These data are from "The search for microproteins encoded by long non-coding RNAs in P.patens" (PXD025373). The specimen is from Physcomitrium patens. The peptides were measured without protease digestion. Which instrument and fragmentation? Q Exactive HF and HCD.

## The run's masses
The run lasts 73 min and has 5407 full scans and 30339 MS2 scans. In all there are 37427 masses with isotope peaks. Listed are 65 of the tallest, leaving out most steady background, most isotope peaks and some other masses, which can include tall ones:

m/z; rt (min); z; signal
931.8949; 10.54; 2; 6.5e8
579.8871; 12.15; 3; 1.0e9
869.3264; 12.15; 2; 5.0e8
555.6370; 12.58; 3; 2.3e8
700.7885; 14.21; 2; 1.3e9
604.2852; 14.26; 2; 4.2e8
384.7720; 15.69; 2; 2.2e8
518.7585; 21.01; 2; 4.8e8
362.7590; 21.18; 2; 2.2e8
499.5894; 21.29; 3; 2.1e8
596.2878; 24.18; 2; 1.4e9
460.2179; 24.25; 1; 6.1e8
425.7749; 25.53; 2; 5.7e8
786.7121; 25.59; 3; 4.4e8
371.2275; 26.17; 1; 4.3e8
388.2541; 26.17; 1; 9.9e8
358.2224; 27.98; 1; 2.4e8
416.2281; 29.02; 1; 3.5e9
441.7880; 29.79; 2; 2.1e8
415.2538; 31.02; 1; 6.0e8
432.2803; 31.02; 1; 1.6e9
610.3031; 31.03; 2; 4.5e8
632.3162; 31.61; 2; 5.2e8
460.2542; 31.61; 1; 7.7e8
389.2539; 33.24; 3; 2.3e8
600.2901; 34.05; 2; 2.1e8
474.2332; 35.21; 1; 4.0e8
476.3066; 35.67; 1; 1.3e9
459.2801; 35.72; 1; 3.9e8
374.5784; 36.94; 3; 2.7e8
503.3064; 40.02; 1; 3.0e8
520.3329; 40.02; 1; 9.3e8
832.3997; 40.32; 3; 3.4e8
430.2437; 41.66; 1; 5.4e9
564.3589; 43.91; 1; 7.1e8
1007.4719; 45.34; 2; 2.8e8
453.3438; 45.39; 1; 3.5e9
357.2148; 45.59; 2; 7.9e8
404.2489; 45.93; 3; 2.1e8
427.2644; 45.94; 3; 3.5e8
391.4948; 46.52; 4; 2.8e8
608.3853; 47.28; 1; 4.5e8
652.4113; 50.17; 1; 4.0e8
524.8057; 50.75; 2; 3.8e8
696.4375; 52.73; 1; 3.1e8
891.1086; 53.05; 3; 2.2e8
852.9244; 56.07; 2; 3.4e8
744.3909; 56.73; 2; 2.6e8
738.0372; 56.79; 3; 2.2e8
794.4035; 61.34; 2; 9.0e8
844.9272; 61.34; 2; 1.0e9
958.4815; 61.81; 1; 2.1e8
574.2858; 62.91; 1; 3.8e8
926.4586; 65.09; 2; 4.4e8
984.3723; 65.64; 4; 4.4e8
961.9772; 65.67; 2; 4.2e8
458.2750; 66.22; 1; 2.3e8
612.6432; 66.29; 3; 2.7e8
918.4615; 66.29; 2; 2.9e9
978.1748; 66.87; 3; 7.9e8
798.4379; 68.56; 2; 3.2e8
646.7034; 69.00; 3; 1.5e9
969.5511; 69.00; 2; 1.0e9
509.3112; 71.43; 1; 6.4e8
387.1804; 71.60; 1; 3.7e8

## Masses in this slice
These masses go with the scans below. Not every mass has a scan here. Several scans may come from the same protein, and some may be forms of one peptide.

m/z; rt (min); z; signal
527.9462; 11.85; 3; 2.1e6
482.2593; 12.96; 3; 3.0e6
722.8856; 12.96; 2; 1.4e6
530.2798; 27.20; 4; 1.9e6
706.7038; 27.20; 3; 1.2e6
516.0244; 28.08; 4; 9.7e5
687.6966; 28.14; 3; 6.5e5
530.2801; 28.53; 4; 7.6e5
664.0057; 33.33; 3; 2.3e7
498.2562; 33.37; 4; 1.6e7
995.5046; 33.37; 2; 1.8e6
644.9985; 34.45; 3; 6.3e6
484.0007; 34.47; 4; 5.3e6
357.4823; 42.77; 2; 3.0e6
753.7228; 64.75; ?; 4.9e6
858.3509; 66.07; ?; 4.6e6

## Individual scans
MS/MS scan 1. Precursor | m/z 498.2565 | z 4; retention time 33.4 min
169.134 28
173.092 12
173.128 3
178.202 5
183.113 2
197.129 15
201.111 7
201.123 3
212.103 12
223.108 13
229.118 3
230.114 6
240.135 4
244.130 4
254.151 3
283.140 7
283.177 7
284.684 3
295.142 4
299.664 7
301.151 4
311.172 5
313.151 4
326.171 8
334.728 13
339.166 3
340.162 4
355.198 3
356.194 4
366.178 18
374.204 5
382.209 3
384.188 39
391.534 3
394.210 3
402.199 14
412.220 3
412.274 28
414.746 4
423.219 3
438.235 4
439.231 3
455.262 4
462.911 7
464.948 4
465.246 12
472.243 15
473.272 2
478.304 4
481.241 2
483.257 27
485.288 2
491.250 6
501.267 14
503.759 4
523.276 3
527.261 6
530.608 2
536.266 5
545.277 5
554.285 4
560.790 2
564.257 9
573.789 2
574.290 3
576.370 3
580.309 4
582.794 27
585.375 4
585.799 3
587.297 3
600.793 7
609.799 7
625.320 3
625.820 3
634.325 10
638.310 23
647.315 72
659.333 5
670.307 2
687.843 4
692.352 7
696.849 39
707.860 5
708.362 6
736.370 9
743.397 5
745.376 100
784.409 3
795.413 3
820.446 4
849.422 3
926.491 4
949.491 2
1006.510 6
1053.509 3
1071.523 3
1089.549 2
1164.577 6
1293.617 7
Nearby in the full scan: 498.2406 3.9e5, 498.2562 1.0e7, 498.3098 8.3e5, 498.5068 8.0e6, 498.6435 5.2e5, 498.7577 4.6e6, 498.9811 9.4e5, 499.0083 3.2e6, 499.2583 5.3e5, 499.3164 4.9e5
Annotation: 223.108 y2, 564.257 y5, 692.352 y6, 820.446 y7, 949.491 y8, 1006.510 y9, 503.759 y9²⁺, 554.285 y10²⁺, 1164.577 y11, 582.794 y11²⁺, 1293.617 y12, 647.315 y12²⁺, 696.849 y13²⁺, 745.376 y14²⁺, 173.092 b2, 244.130 b3, 301.151 b4, 402.199 b5, 501.267 b6, 1089.549 y10-H2O, 545.277 y10-H2O²⁺, 573.789 y11-H2O²⁺, 638.310 y12-H2O²⁺, 687.843 y13-H2O²⁺, 736.370 y14-H2O²⁺, 283.140 b4-H2O, 384.188 b5-H2O, 483.257 b6-H2O, 580.309 b7-H2O, 374.204 a5, 473.272 a6, 169.134 internal VP-CO, 173.128 internal TV-CO, 183.113 internal TV-H2O, 197.129 internal VP, 201.123 internal TV, 212.103 internal AGT-H2O, 229.118 internal VE, 230.114 internal AGT, 295.142 internal FF, 326.171 internal PVE, 355.198 internal GTVP, 574.290 y11-H2O²⁺ iso1
Candidates, best first: {"TAAGTVPVEGTGEKKHGFFG": "almost certain"}
Protein: Dehydrin (LOC112290692, A0A7I4AP25)

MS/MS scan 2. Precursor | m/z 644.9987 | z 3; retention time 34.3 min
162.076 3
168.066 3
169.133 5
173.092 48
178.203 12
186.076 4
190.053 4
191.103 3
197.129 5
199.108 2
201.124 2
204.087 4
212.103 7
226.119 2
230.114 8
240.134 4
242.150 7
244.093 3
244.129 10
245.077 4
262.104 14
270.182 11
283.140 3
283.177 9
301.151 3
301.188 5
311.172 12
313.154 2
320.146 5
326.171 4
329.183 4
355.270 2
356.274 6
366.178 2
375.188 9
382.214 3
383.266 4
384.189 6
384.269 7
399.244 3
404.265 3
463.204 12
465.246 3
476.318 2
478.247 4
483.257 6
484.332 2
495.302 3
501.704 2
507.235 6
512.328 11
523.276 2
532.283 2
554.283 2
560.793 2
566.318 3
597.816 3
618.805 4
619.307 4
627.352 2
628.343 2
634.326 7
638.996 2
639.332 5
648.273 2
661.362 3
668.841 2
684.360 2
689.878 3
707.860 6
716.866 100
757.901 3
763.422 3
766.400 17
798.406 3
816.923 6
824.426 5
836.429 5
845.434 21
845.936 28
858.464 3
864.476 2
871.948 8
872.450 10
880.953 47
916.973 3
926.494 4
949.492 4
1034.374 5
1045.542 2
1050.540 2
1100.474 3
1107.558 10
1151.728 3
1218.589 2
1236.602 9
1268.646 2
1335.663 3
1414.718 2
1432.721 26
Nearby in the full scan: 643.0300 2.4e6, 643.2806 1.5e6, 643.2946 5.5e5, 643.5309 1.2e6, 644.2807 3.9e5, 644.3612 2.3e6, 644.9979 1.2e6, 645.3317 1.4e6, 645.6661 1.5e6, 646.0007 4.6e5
Against scan 1, this peptide measures about 57.02 Da lighter. The peaks in common include scan 1's b2, b3 and b4. Moved by the same mass, divided by the ion's charge: that scan's y5 to 507.235 (y4 here), y7 to 763.422 (y6 here), y9 to 949.492 (y8 here), y11 to 1107.558 (y10 here), y11²⁺ to 554.283 (y10²⁺ here).
Annotation: 313.154 y2, 507.235 y4, 763.422 y6, 382.214 y6²⁺, 949.492 y8, 1050.540 y9, 1107.558 y10, 554.283 y10²⁺, 1236.602 y11, 618.805 y11²⁺, 1335.663 y12, 1432.721 y13, 716.866 y13²⁺, 766.400 y14²⁺, 816.923 y15²⁺, 845.434 y16²⁺, 880.953 y17²⁺, 173.092 b2, 244.129 b3, 301.151 b4, 1218.589 y11-H2O, 1414.718 y13-H2O, 707.860 y13-H2O²⁺, 836.429 y16-H2O²⁺, 871.948 y17-H2O²⁺, 226.119 b3-H2O, 283.140 b4-H2O, 384.189 b5-H2O, 483.257 b6-H2O, 638.996 precursor-H2O³⁺, 169.133 internal VP-CO, 197.129 internal VP, 201.124 internal TV, 212.103 internal AGT-H2O, 230.114 internal AGT, 326.171 internal PVE, 329.183 internal AGTV, 619.307 y11²⁺ iso1, 845.936 y16²⁺ iso1, 872.450 y17-H2O²⁺ iso1
Candidates, best first: {"TAAGTVPVEGTGEKKHGFF": "almost certain"}
Protein: Dehydrin (LOC112290692, A0A7I4AP25)

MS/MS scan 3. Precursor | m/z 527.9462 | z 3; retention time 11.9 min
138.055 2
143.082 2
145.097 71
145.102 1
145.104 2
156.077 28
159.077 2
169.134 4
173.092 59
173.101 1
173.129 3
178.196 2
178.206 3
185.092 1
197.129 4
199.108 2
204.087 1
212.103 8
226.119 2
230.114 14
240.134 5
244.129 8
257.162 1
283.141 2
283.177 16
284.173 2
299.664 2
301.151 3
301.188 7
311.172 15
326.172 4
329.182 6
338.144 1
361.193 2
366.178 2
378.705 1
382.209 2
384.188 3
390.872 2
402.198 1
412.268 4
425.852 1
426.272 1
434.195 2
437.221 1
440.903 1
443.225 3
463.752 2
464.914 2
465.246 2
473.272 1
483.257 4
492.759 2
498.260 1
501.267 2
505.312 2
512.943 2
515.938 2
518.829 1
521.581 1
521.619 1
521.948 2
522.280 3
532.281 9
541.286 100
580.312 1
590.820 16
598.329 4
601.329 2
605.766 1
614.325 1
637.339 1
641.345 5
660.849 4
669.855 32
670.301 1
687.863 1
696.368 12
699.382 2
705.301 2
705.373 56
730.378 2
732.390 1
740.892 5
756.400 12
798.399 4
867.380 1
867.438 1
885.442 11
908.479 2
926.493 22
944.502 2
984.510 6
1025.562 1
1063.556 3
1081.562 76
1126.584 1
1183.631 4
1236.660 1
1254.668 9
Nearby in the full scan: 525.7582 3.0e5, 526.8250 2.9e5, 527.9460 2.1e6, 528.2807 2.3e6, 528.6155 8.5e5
Relative to scan 2, the neutral mass is about 351.16 Da lighter. Recurring here: that scan's b2, b3 and b4. Shifted by that mass, divided by the ion's charge: that scan's y4 to 156.077 (y1 here), y6 to 412.268 (y3 here), y9 to 699.382 (y6 here), y10 to 756.400 (y7 here), y10²⁺ to 378.705 (y7²⁺ here).
Annotation: 156.077 y1, 284.173 y2, 412.268 y3, 699.382 y6, 756.400 y7, 378.705 y7²⁺, 885.442 y8, 443.225 y8²⁺, 492.759 y9²⁺, 1081.562 y10, 541.286 y10²⁺, 590.820 y11²⁺, 641.345 y12²⁺, 669.855 y13²⁺, 705.373 y14²⁺, 740.892 y15²⁺, 173.092 b2, 244.129 b3, 301.151 b4, 402.198 b5, 501.267 b6, 867.438 y8-H2O, 1063.556 y10-H2O, 532.281 y10-H2O²⁺, 660.849 y13-H2O²⁺, 696.368 y14-H2O²⁺, 226.119 b3-H2O, 283.141 b4-H2O, 384.188 b5-H2O, 483.257 b6-H2O, 580.312 b7-H2O, 145.097 a2, 473.272 a6, 521.948 precursor-H2O³⁺, 143.082 internal AA, 159.077 internal GT, 169.134 internal VP-CO, 197.129 internal VP, 212.103 internal AGT-H2O, 230.114 internal AGT, 326.172 internal PVE, 329.182 internal AGTV, 522.280 precursor-H2O³⁺ iso1
Candidates, best first: {"TAAGTVPVEGTGEKKH": "almost certain"}
Protein: Dehydrin (LOC112290692, A0A7I4AP25)

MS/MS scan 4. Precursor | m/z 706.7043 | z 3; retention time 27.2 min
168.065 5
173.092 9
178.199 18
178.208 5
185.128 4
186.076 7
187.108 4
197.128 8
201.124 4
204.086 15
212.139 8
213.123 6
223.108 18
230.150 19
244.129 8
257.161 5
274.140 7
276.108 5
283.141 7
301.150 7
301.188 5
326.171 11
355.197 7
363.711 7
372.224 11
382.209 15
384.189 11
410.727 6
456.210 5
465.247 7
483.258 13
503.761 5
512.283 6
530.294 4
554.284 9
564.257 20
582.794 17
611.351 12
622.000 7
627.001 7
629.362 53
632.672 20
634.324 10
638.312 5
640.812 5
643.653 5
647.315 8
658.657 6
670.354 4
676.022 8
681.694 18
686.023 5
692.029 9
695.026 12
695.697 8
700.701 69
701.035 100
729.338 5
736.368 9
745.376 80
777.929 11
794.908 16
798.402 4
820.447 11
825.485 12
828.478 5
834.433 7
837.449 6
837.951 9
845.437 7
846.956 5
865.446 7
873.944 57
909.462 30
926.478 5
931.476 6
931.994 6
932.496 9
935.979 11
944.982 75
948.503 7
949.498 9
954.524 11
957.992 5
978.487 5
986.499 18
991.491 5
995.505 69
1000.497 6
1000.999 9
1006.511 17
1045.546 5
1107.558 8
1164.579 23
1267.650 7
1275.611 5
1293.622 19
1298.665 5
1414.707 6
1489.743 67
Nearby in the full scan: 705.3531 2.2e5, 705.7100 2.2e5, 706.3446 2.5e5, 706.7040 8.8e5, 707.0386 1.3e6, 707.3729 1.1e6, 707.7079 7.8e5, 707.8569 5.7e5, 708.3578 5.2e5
Against scan 1, this peptide measures about 128.09 Da heavier. Shared peaks include that scan's y9, y9²⁺, y10²⁺, y11, y11²⁺, y12, y12²⁺ and y14²⁺. Moved by the same mass: scan 1's b2 to 301.188 (b3 here), b3 to 372.224 (b4 here), b5 to 530.294 (b6 here), b6 to 629.362 (b7 here).
Annotation: 223.108 y2, 564.257 y5, 820.447 y7, 410.727 y7²⁺, 949.498 y8, 1006.511 y9, 503.761 y9²⁺, 1107.558 y10, 554.284 y10²⁺, 1164.579 y11, 582.794 y11²⁺, 1293.622 y12, 647.315 y12²⁺, 1489.743 y14, 745.376 y14²⁺, 794.908 y15²⁺, 845.437 y16²⁺, 873.944 y17²⁺, 909.462 y18²⁺, 944.982 y19²⁺, 995.505 y20²⁺, 230.150 b2, 301.188 b3, 372.224 b4, 530.294 b6, 629.362 b7, 363.711 b8²⁺, 825.485 b9, 954.524 b10, 1298.665 b14, 777.929 b16²⁺, 948.503 b19²⁺, 931.476 y8-H2O, 1275.611 y12-H2O, 638.312 y12-H2O²⁺, 736.368 y14-H2O²⁺, 935.979 y19-H2O²⁺, 986.499 y20-H2O²⁺, 212.139 b2-H2O, 213.123 b2-NH3, 355.197 b4-NH3, 512.283 b6-H2O, 611.351 b7-H2O, 837.449 b17-H2O²⁺, 837.951 b17-NH3²⁺, 700.701 precursor-H2O³⁺, 701.035 precursor-NH3³⁺, 173.092 internal TA, 197.128 internal VP, 201.124 internal TV, 244.129 internal TAA, 301.150 internal TAAG, 326.171 internal PVE
Candidates, best first: {"KTAAGTVPVEGTGEKKHGFFG": "almost certain"}
Protein: Dehydrin (LOC112290692, A0A7I4AP25)

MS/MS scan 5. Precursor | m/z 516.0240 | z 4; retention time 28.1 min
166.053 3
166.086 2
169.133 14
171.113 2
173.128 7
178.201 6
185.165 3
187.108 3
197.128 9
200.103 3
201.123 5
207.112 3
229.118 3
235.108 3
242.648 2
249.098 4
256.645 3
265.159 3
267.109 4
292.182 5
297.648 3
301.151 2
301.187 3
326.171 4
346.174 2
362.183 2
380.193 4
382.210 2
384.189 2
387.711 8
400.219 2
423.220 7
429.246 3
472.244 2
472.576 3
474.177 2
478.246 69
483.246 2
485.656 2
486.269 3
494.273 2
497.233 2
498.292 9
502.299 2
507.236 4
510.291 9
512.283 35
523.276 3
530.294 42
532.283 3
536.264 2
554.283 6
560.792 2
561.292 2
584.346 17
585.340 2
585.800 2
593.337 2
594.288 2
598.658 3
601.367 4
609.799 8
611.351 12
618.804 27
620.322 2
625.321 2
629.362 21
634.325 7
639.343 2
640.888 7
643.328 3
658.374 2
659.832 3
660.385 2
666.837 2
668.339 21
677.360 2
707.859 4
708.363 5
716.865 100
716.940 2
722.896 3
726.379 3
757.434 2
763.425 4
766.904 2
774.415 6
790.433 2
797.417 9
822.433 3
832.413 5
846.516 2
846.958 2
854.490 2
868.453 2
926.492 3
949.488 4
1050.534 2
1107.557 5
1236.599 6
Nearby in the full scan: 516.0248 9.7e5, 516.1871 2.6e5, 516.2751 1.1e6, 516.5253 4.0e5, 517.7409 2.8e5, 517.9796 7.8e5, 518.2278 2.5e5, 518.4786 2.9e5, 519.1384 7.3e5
Against scan 4, this peptide measures about 57.02 Da lighter. Shared peaks include that scan's b3, b6 and b7. Shifted by that mass: scan 4's y2 to 166.086 (y1 here), y5 to 507.236 (y4 here), y7 to 763.425 (y6 here), y9 to 949.488 (y8 here), y10 to 1050.534 (y9 here).
Annotation: 166.086 y1, 507.236 y4, 763.425 y6, 949.488 y8, 1050.534 y9, 1107.557 y10, 554.283 y10²⁺, 1236.599 y11, 618.804 y11²⁺, 668.339 y12²⁺, 716.865 y13²⁺, 478.246 y13³⁺, 301.187 b3, 429.246 b5, 530.294 b6, 629.362 b7, 609.799 y11-H2O²⁺, 659.832 y12-NH3²⁺, 707.859 y13-H2O²⁺, 512.283 b6-H2O, 256.645 b6-H2O²⁺, 611.351 b7-H2O, 502.299 a6, 601.367 a7, 169.133 internal VP-CO, 173.128 internal TV-CO, 197.128 internal VP, 200.103 internal AAG, 201.123 internal TV, 229.118 internal VE, 301.151 internal TAAG, 326.171 internal PVE, 708.363 y13-H2O²⁺ iso1
Candidates, best first: {"KTAAGTVPVEGTGEKKHGFF": "almost certain"}
Protein: Dehydrin (LOC112290692, A0A7I4AP25)

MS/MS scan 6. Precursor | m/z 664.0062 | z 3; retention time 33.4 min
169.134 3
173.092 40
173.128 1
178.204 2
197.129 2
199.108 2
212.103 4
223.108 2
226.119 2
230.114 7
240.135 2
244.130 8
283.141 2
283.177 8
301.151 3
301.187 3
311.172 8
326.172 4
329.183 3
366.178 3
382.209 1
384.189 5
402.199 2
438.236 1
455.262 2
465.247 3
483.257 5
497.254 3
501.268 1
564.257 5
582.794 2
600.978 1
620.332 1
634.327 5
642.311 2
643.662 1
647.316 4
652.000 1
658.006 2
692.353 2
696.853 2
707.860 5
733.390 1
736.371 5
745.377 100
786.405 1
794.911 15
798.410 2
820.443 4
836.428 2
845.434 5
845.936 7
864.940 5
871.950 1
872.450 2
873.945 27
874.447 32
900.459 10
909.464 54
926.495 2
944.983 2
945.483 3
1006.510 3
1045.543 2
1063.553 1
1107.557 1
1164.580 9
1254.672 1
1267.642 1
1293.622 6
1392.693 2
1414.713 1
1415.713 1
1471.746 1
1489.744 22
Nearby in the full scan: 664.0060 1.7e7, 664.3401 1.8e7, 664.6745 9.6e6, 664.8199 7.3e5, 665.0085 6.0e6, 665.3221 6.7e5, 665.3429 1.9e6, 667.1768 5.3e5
Same neutral mass as scan 1, in a different charge state and at about the same time. Shared peaks include that scan's y7, y9, y11, y11²⁺, y12, y12²⁺, y13²⁺ and y14²⁺.
Annotation: 223.108 y2, 564.257 y5, 692.353 y6, 820.443 y7, 1006.510 y9, 1107.557 y10, 1164.580 y11, 582.794 y11²⁺, 1293.622 y12, 647.316 y12²⁺, 1392.693 y13, 696.853 y13²⁺, 1489.744 y14, 745.377 y14²⁺, 794.911 y15²⁺, 845.434 y16²⁺, 873.945 y17²⁺, 909.464 y18²⁺, 944.983 y19²⁺, 173.092 b2, 244.130 b3, 301.151 b4, 402.199 b5, 501.268 b6, 1471.746 y14-H2O, 736.371 y14-H2O²⁺, 786.405 y15-NH3²⁺, 836.428 y16-H2O²⁺, 864.940 y17-H2O²⁺, 900.459 y18-H2O²⁺, 226.119 b3-H2O, 283.141 b4-H2O, 384.189 b5-H2O, 483.257 b6-H2O, 658.006 precursor-H2O³⁺, 169.134 internal VP-CO, 197.129 internal VP, 212.103 internal AGT-H2O, 230.114 internal AGT, 326.172 internal PVE, 329.183 internal AGTV, 845.936 y16²⁺ iso1, 874.447 y17²⁺ iso1, 945.483 y19²⁺ iso1
Candidates, best first: {"TAAGTVPVEGTGEKKHGFFG": "almost certain"}
Protein: Dehydrin (LOC112290692, A0A7I4AP25)

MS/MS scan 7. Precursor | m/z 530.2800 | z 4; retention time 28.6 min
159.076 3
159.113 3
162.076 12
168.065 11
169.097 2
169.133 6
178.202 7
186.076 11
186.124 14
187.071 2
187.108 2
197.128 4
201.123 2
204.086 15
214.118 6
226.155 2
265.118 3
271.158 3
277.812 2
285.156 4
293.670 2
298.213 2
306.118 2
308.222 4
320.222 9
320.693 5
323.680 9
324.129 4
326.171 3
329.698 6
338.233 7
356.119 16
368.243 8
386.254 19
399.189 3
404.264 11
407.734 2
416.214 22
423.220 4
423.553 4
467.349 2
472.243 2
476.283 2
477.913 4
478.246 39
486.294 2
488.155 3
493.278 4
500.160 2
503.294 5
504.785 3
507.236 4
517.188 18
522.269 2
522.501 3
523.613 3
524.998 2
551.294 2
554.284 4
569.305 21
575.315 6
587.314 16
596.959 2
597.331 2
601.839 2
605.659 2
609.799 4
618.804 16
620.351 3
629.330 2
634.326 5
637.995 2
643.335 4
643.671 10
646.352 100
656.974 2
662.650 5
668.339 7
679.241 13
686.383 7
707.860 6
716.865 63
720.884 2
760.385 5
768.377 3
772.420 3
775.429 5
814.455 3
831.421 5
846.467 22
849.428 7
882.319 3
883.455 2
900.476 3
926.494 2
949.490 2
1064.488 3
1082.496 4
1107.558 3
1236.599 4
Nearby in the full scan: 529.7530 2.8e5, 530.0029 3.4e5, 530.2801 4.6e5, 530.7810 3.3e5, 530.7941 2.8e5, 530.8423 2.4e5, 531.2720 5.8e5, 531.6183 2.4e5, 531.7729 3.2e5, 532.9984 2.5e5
Against scan 5, the neutral mass is about 57.02 Da heavier. Shared peaks include scan 5's y8, y10, y10²⁺, y11, y11²⁺, y12²⁺, y13²⁺ and y13³⁺. Shifted by that mass: scan 5's b6 to 587.314 (b7 here), b7 to 686.383 (b8 here).
Annotation: 507.236 y4, 949.490 y8, 1107.558 y10, 554.284 y10²⁺, 1236.599 y11, 618.804 y11²⁺, 668.339 y12²⁺, 716.865 y13²⁺, 478.246 y13³⁺, 186.124 b2, 587.314 b7, 686.383 b8, 609.799 y11-H2O²⁺, 707.860 y13-H2O²⁺, 169.097 b2-NH3, 569.305 b7-H2O, 285.156 b7-H2O²⁺, 326.171 internal PVE, 416.214 internal TGEK
Candidates, best first: {"GKTAAGTVPVEGTGEKKHGFF": "highly likely"}
Protein: Dehydrin (LOC112290692, A0A7I4AP25)

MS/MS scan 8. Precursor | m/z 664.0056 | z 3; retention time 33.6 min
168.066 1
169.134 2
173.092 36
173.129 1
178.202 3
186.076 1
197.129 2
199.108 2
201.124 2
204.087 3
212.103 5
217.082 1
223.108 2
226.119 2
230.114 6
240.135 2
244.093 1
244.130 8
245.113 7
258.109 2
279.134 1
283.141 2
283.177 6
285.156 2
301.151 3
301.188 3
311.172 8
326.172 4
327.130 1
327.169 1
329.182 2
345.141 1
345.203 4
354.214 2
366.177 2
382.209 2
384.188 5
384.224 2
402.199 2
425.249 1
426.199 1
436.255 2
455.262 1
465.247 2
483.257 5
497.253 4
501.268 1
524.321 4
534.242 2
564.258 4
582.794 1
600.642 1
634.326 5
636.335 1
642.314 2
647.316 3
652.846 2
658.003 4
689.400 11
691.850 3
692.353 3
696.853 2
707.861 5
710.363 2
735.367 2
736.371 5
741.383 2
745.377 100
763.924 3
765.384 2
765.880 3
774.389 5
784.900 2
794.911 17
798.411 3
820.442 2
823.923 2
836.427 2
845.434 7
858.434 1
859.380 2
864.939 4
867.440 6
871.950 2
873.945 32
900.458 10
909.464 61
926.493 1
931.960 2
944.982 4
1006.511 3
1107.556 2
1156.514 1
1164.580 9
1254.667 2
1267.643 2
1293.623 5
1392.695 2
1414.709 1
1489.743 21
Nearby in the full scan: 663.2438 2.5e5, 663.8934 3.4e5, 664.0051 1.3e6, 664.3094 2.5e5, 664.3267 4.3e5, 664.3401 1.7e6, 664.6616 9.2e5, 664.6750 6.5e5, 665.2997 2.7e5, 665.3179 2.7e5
Same precursor as scan 6 and at about the same time. Recurring here: scan 6's y13²⁺, y14, y14²⁺, y15²⁺, y16²⁺, y17²⁺, y18²⁺ and y19²⁺.
Annotation: 223.108 y2, 564.258 y5, 692.353 y6, 820.442 y7, 1006.511 y9, 1107.556 y10, 1164.580 y11, 582.794 y11²⁺, 1293.623 y12, 647.316 y12²⁺, 1392.695 y13, 696.853 y13²⁺, 1489.743 y14, 745.377 y14²⁺, 794.911 y15²⁺, 845.434 y16²⁺, 873.945 y17²⁺, 909.464 y18²⁺, 944.982 y19²⁺, 173.092 b2, 244.130 b3, 301.151 b4, 402.199 b5, 501.268 b6, 736.371 y14-H2O²⁺, 836.427 y16-H2O²⁺, 864.939 y17-H2O²⁺, 900.458 y18-H2O²⁺, 226.119 b3-H2O, 283.141 b4-H2O, 384.188 b5-H2O, 483.257 b6-H2O, 658.003 precursor-H2O³⁺, 169.134 internal VP-CO, 173.129 internal TV-CO, 197.129 internal VP, 201.124 internal TV, 212.103 internal AGT-H2O, 230.114 internal AGT, 326.172 internal PVE, 329.182 internal AGTV, 345.141 internal EGTG
Candidates, best first: {"TAAGTVPVEGTGEKKHGFFG": "almost certain"}
Protein: Dehydrin (LOC112290692, A0A7I4AP25)

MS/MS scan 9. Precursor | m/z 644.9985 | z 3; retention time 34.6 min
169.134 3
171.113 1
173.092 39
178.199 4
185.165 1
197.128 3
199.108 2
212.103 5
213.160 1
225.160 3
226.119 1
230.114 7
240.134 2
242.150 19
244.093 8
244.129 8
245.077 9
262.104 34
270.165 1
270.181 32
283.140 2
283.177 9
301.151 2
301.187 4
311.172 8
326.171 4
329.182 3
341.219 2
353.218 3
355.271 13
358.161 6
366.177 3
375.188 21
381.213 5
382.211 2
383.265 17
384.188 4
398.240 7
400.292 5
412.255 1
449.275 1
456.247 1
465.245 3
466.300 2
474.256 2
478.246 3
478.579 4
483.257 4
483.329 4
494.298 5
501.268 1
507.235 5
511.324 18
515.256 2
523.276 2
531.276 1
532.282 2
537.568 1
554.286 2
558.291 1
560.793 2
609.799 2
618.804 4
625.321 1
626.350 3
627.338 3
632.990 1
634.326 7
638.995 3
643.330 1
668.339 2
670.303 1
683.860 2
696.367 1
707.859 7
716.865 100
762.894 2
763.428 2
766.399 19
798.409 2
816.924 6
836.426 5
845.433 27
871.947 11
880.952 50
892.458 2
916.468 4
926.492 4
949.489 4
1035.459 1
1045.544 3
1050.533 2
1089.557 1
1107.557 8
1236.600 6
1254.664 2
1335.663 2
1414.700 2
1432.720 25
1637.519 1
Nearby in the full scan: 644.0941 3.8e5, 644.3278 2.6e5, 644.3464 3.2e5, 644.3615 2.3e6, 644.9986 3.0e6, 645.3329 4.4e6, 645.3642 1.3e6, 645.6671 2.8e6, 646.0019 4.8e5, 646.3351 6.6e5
Same precursor as scan 2 and at about the same time. Recurring here: scan 2's y11²⁺, y12, y13, y13²⁺, y14²⁺, y15²⁺, y16²⁺ and y17²⁺.
Annotation: 507.235 y4, 763.428 y6, 949.489 y8, 1050.533 y9, 1107.557 y10, 554.286 y10²⁺, 1236.600 y11, 618.804 y11²⁺, 1335.663 y12, 668.339 y12²⁺, 1432.720 y13, 716.865 y13²⁺, 766.399 y14²⁺, 816.924 y15²⁺, 845.433 y16²⁺, 880.952 y17²⁺, 916.468 y18²⁺, 173.092 b2, 244.129 b3, 301.151 b4, 501.268 b6, 1089.557 y10-H2O, 609.799 y11-H2O²⁺, 1414.700 y13-H2O, 707.859 y13-H2O²⁺, 836.426 y16-H2O²⁺, 871.947 y17-H2O²⁺, 226.119 b3-H2O, 283.140 b4-H2O, 384.188 b5-H2O, 483.257 b6-H2O, 638.995 precursor-H2O³⁺, 169.134 internal VP-CO, 197.128 internal VP, 212.103 internal AGT-H2O, 230.114 internal AGT, 326.171 internal PVE, 329.182 internal AGTV
Candidates, best first: {"TAAGTVPVEGTGEKKHGFF": "almost certain"}
Protein: Dehydrin (LOC112290692, A0A7I4AP25)

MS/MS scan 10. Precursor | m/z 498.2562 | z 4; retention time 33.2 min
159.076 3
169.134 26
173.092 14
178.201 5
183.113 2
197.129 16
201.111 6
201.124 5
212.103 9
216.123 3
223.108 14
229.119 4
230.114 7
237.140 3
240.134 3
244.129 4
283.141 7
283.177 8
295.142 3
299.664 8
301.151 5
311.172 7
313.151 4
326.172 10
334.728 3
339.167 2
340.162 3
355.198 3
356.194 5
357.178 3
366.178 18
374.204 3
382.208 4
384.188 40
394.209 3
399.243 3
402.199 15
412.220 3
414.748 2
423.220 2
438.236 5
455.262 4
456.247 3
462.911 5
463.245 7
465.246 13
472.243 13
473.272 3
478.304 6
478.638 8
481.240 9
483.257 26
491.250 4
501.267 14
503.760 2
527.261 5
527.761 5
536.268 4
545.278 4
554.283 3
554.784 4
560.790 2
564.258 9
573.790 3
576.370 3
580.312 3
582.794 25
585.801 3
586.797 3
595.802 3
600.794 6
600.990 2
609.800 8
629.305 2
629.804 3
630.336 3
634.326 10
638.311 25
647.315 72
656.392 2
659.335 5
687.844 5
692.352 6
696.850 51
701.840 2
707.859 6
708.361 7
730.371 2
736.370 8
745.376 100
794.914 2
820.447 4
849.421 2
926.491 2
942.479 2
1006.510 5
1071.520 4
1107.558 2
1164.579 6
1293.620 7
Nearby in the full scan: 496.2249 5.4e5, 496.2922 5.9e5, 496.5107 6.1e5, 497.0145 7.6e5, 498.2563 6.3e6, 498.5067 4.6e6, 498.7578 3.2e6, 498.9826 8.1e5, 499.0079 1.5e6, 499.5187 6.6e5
The same neutral mass as scan 8, in a different charge state and at about the same time. Recurring here: that scan's y10, y11, y11²⁺, y12, y12²⁺, y13²⁺, y14²⁺ and y15²⁺.
Annotation: 223.108 y2, 564.258 y5, 692.352 y6, 820.447 y7, 1006.510 y9, 503.760 y9²⁺, 1107.558 y10, 554.283 y10²⁺, 1164.579 y11, 582.794 y11²⁺, 1293.620 y12, 647.315 y12²⁺, 696.850 y13²⁺, 745.376 y14²⁺, 794.914 y15²⁺, 173.092 b2, 244.129 b3, 301.151 b4, 402.199 b5, 501.267 b6, 545.278 y10-H2O²⁺, 573.790 y11-H2O²⁺, 638.311 y12-H2O²⁺, 687.844 y13-H2O²⁺, 736.370 y14-H2O²⁺, 283.141 b4-H2O, 384.188 b5-H2O, 483.257 b6-H2O, 580.312 b7-H2O, 374.204 a5, 473.272 a6, 159.076 internal GT, 169.134 internal VP-CO, 183.113 internal TV-H2O, 197.129 internal VP, 201.124 internal TV, 212.103 internal AGT-H2O, 229.119 internal VE, 230.114 internal AGT, 326.172 internal PVE, 355.198 internal GTVP, 554.784 y10²⁺ iso1
Candidates, best first: {"TAAGTVPVEGTGEKKHGFFG": "almost certain"}
Protein: Dehydrin (LOC112290692, A0A7I4AP25)

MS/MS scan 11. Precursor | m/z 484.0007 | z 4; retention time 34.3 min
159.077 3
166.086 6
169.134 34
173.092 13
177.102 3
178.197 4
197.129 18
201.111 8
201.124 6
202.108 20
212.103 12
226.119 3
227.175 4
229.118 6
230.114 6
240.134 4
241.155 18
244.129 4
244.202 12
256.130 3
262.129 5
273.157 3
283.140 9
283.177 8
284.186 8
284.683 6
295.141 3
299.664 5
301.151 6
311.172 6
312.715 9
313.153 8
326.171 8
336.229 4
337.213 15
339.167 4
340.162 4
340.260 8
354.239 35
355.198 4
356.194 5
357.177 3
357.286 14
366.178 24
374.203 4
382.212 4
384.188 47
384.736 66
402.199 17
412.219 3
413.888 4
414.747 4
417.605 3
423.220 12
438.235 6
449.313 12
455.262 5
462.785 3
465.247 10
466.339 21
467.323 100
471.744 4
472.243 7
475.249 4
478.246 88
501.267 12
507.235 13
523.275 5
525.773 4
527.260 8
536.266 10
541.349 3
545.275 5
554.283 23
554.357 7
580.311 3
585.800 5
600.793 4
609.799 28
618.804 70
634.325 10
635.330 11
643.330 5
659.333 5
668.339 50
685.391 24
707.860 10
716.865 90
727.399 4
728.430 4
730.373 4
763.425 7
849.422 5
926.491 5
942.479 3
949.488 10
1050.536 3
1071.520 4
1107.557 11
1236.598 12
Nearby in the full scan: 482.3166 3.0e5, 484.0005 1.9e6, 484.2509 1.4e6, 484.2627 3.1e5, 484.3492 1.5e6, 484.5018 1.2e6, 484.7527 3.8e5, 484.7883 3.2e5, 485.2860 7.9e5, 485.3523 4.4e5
Same neutral mass as scan 9, in a different charge state and at about the same time. Shared peaks include that scan's y8, y9, y10, y10²⁺, y11, y11²⁺, y12²⁺ and y13²⁺.
Annotation: 166.086 y1, 313.153 y2, 507.235 y4, 635.330 y5, 763.425 y6, 949.488 y8, 475.249 y8²⁺, 1050.536 y9, 525.773 y9²⁺, 1107.557 y10, 554.283 y10²⁺, 1236.598 y11, 618.804 y11²⁺, 668.339 y12²⁺, 716.865 y13²⁺, 478.246 y13³⁺, 423.220 y16⁴⁺, 173.092 b2, 244.129 b3, 301.151 b4, 402.199 b5, 501.267 b6, 545.275 y10-H2O²⁺, 609.799 y11-H2O²⁺, 659.333 y12-H2O²⁺, 707.860 y13-H2O²⁺, 226.119 b3-H2O, 283.140 b4-H2O, 384.188 b5-H2O, 580.311 b7-H2O, 273.157 a4, 374.203 a5, 159.077 internal GT, 169.134 internal VP-CO, 197.129 internal VP, 201.124 internal TV, 212.103 internal AGT-H2O, 229.118 internal VE, 230.114 internal AGT, 326.171 internal PVE, 355.198 internal GTVP
Candidates, best first: {"TAAGTVPVEGTGEKKHGFF": "almost certain"}
Protein: Dehydrin (LOC112290692, A0A7I4AP25)

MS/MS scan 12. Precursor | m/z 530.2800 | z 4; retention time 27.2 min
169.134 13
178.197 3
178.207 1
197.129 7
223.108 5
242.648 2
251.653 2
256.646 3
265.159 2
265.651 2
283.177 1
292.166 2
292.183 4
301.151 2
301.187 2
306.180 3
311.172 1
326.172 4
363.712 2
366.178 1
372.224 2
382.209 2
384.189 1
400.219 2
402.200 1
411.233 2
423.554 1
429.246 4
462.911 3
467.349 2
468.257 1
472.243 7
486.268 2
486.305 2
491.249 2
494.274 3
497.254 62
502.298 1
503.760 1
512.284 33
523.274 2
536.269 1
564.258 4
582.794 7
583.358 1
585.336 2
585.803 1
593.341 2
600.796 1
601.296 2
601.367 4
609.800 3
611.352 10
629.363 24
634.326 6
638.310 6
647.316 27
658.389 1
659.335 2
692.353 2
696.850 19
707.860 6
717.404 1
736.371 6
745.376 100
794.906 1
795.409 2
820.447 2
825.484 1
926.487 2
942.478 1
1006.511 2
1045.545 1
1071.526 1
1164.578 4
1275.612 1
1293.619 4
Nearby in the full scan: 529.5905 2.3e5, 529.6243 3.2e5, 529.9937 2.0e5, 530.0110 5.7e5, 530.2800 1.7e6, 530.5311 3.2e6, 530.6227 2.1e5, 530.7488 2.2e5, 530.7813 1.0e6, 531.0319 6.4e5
Same neutral mass as scan 4, at another charge and at about the same time. The peaks in common include scan 4's y9, y9²⁺, y11, y11²⁺, y12, y12²⁺, y14²⁺ and y15²⁺.
Annotation: 223.108 y2, 564.258 y5, 692.353 y6, 820.447 y7, 1006.511 y9, 503.760 y9²⁺, 1164.578 y11, 582.794 y11²⁺, 1293.619 y12, 647.316 y12²⁺, 696.850 y13²⁺, 745.376 y14²⁺, 497.254 y14³⁺, 794.906 y15²⁺, 301.187 b3, 372.224 b4, 429.246 b5, 265.651 b6²⁺, 629.363 b7, 363.712 b8²⁺, 825.484 b9, 1275.612 y12-H2O, 638.310 y12-H2O²⁺, 736.371 y14-H2O²⁺, 283.177 b3-H2O, 411.233 b5-H2O, 512.284 b6-H2O, 256.646 b6-H2O²⁺, 611.352 b7-H2O, 306.180 b7-H2O²⁺, 601.367 a7, 169.134 internal VP-CO, 197.129 internal VP, 301.151 internal TAAG, 326.172 internal PVE, 795.409 y15²⁺ iso1
Candidates, best first: {"KTAAGTVPVEGTGEKKHGFFG": "almost certain"}
Protein: Dehydrin (LOC112290692, A0A7I4AP25)

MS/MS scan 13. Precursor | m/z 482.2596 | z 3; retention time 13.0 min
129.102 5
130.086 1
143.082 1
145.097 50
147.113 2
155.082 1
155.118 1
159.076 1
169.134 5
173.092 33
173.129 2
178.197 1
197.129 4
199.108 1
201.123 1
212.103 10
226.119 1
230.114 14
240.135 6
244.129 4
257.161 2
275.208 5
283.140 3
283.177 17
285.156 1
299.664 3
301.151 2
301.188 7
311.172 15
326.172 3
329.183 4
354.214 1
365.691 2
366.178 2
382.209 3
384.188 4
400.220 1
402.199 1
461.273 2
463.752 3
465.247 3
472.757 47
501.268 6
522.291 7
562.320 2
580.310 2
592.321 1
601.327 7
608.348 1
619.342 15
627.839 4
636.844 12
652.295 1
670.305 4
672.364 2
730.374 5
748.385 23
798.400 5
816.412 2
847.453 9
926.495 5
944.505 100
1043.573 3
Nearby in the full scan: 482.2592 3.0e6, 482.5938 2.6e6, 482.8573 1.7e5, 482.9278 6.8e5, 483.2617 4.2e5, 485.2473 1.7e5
Compared with scan 3, this peptide measures about 137.06 Da lighter. The peaks in common include scan 3's b2, b3, b4, b5 and b6. Moved by the same mass: scan 3's y2 to 147.113 (y1 here), y3 to 275.208 (y2 here), y6 to 562.320 (y5 here), y7 to 619.342 (y6 here), y8 to 748.385 (y7 here).
Annotation: 147.113 y1, 275.208 y2, 461.273 y4, 562.320 y5, 619.342 y6, 748.385 y7, 847.453 y8, 944.505 y9, 472.757 y9²⁺, 1043.573 y10, 522.291 y10²⁺, 601.327 y12²⁺, 636.844 y13²⁺, 672.364 y14²⁺, 173.092 b2, 244.129 b3, 301.151 b4, 402.199 b5, 501.268 b6, 129.102 y1-H2O, 130.086 y1-NH3, 730.374 y7-H2O, 365.691 y7-H2O²⁺, 926.495 y9-H2O, 463.752 y9-H2O²⁺, 592.321 y12-H2O²⁺, 627.839 y13-H2O²⁺, 155.082 b2-H2O, 226.119 b3-H2O, 283.140 b4-H2O, 384.188 b5-H2O, 580.310 b7-H2O, 145.097 a2, 143.082 internal AA, 159.076 internal GT, 169.134 internal VP-CO, 173.129 internal TV-CO, 197.129 internal VP, 201.123 internal TV, 212.103 internal AGT-H2O, 230.114 internal AGT, 326.172 internal PVE, 329.183 internal AGTV
Candidates, best first: {"TAAGTVPVEGTGEKK": "almost certain"}
Protein: Dehydrin (LOC112290692, A0A7I4AP25)

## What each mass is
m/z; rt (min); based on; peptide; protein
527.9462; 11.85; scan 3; TAAGTVPVEGTGEKKH; Dehydrin (A0A7I4AP25)
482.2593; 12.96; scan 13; TAAGTVPVEGTGEKK; Dehydrin (A0A7I4AP25)
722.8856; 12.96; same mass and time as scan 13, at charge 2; TAAGTVPVEGTGEKK; Dehydrin (A0A7I4AP25)
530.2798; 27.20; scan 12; KTAAGTVPVEGTGEKKHGFFG; Dehydrin (A0A7I4AP25)
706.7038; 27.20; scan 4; KTAAGTVPVEGTGEKKHGFFG; Dehydrin (A0A7I4AP25)
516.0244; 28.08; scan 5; KTAAGTVPVEGTGEKKHGFF; Dehydrin (A0A7I4AP25)
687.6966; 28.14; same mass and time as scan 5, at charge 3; KTAAGTVPVEGTGEKKHGFF; Dehydrin (A0A7I4AP25)
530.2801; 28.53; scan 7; GKTAAGTVPVEGTGEKKHGFF; Dehydrin (A0A7I4AP25)
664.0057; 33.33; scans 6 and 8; TAAGTVPVEGTGEKKHGFFG; Dehydrin (A0A7I4AP25)
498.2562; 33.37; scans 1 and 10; TAAGTVPVEGTGEKKHGFFG; Dehydrin (A0A7I4AP25)
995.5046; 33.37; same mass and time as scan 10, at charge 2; TAAGTVPVEGTGEKKHGFFG; Dehydrin (A0A7I4AP25)
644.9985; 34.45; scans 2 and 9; TAAGTVPVEGTGEKKHGFF; Dehydrin (A0A7I4AP25)
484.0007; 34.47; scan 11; TAAGTVPVEGTGEKKHGFF; Dehydrin (A0A7I4AP25)
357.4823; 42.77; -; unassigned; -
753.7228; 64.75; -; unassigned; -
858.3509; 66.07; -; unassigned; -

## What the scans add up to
- Scans 1, 2, 3, 4, 5, 6, 7, 8, 9, 10, 11, 12 and 13: 7 peptides of Dehydrin (LOC112290692, A0A7I4AP25). These scans cover residues 128-149 of its 149 residues.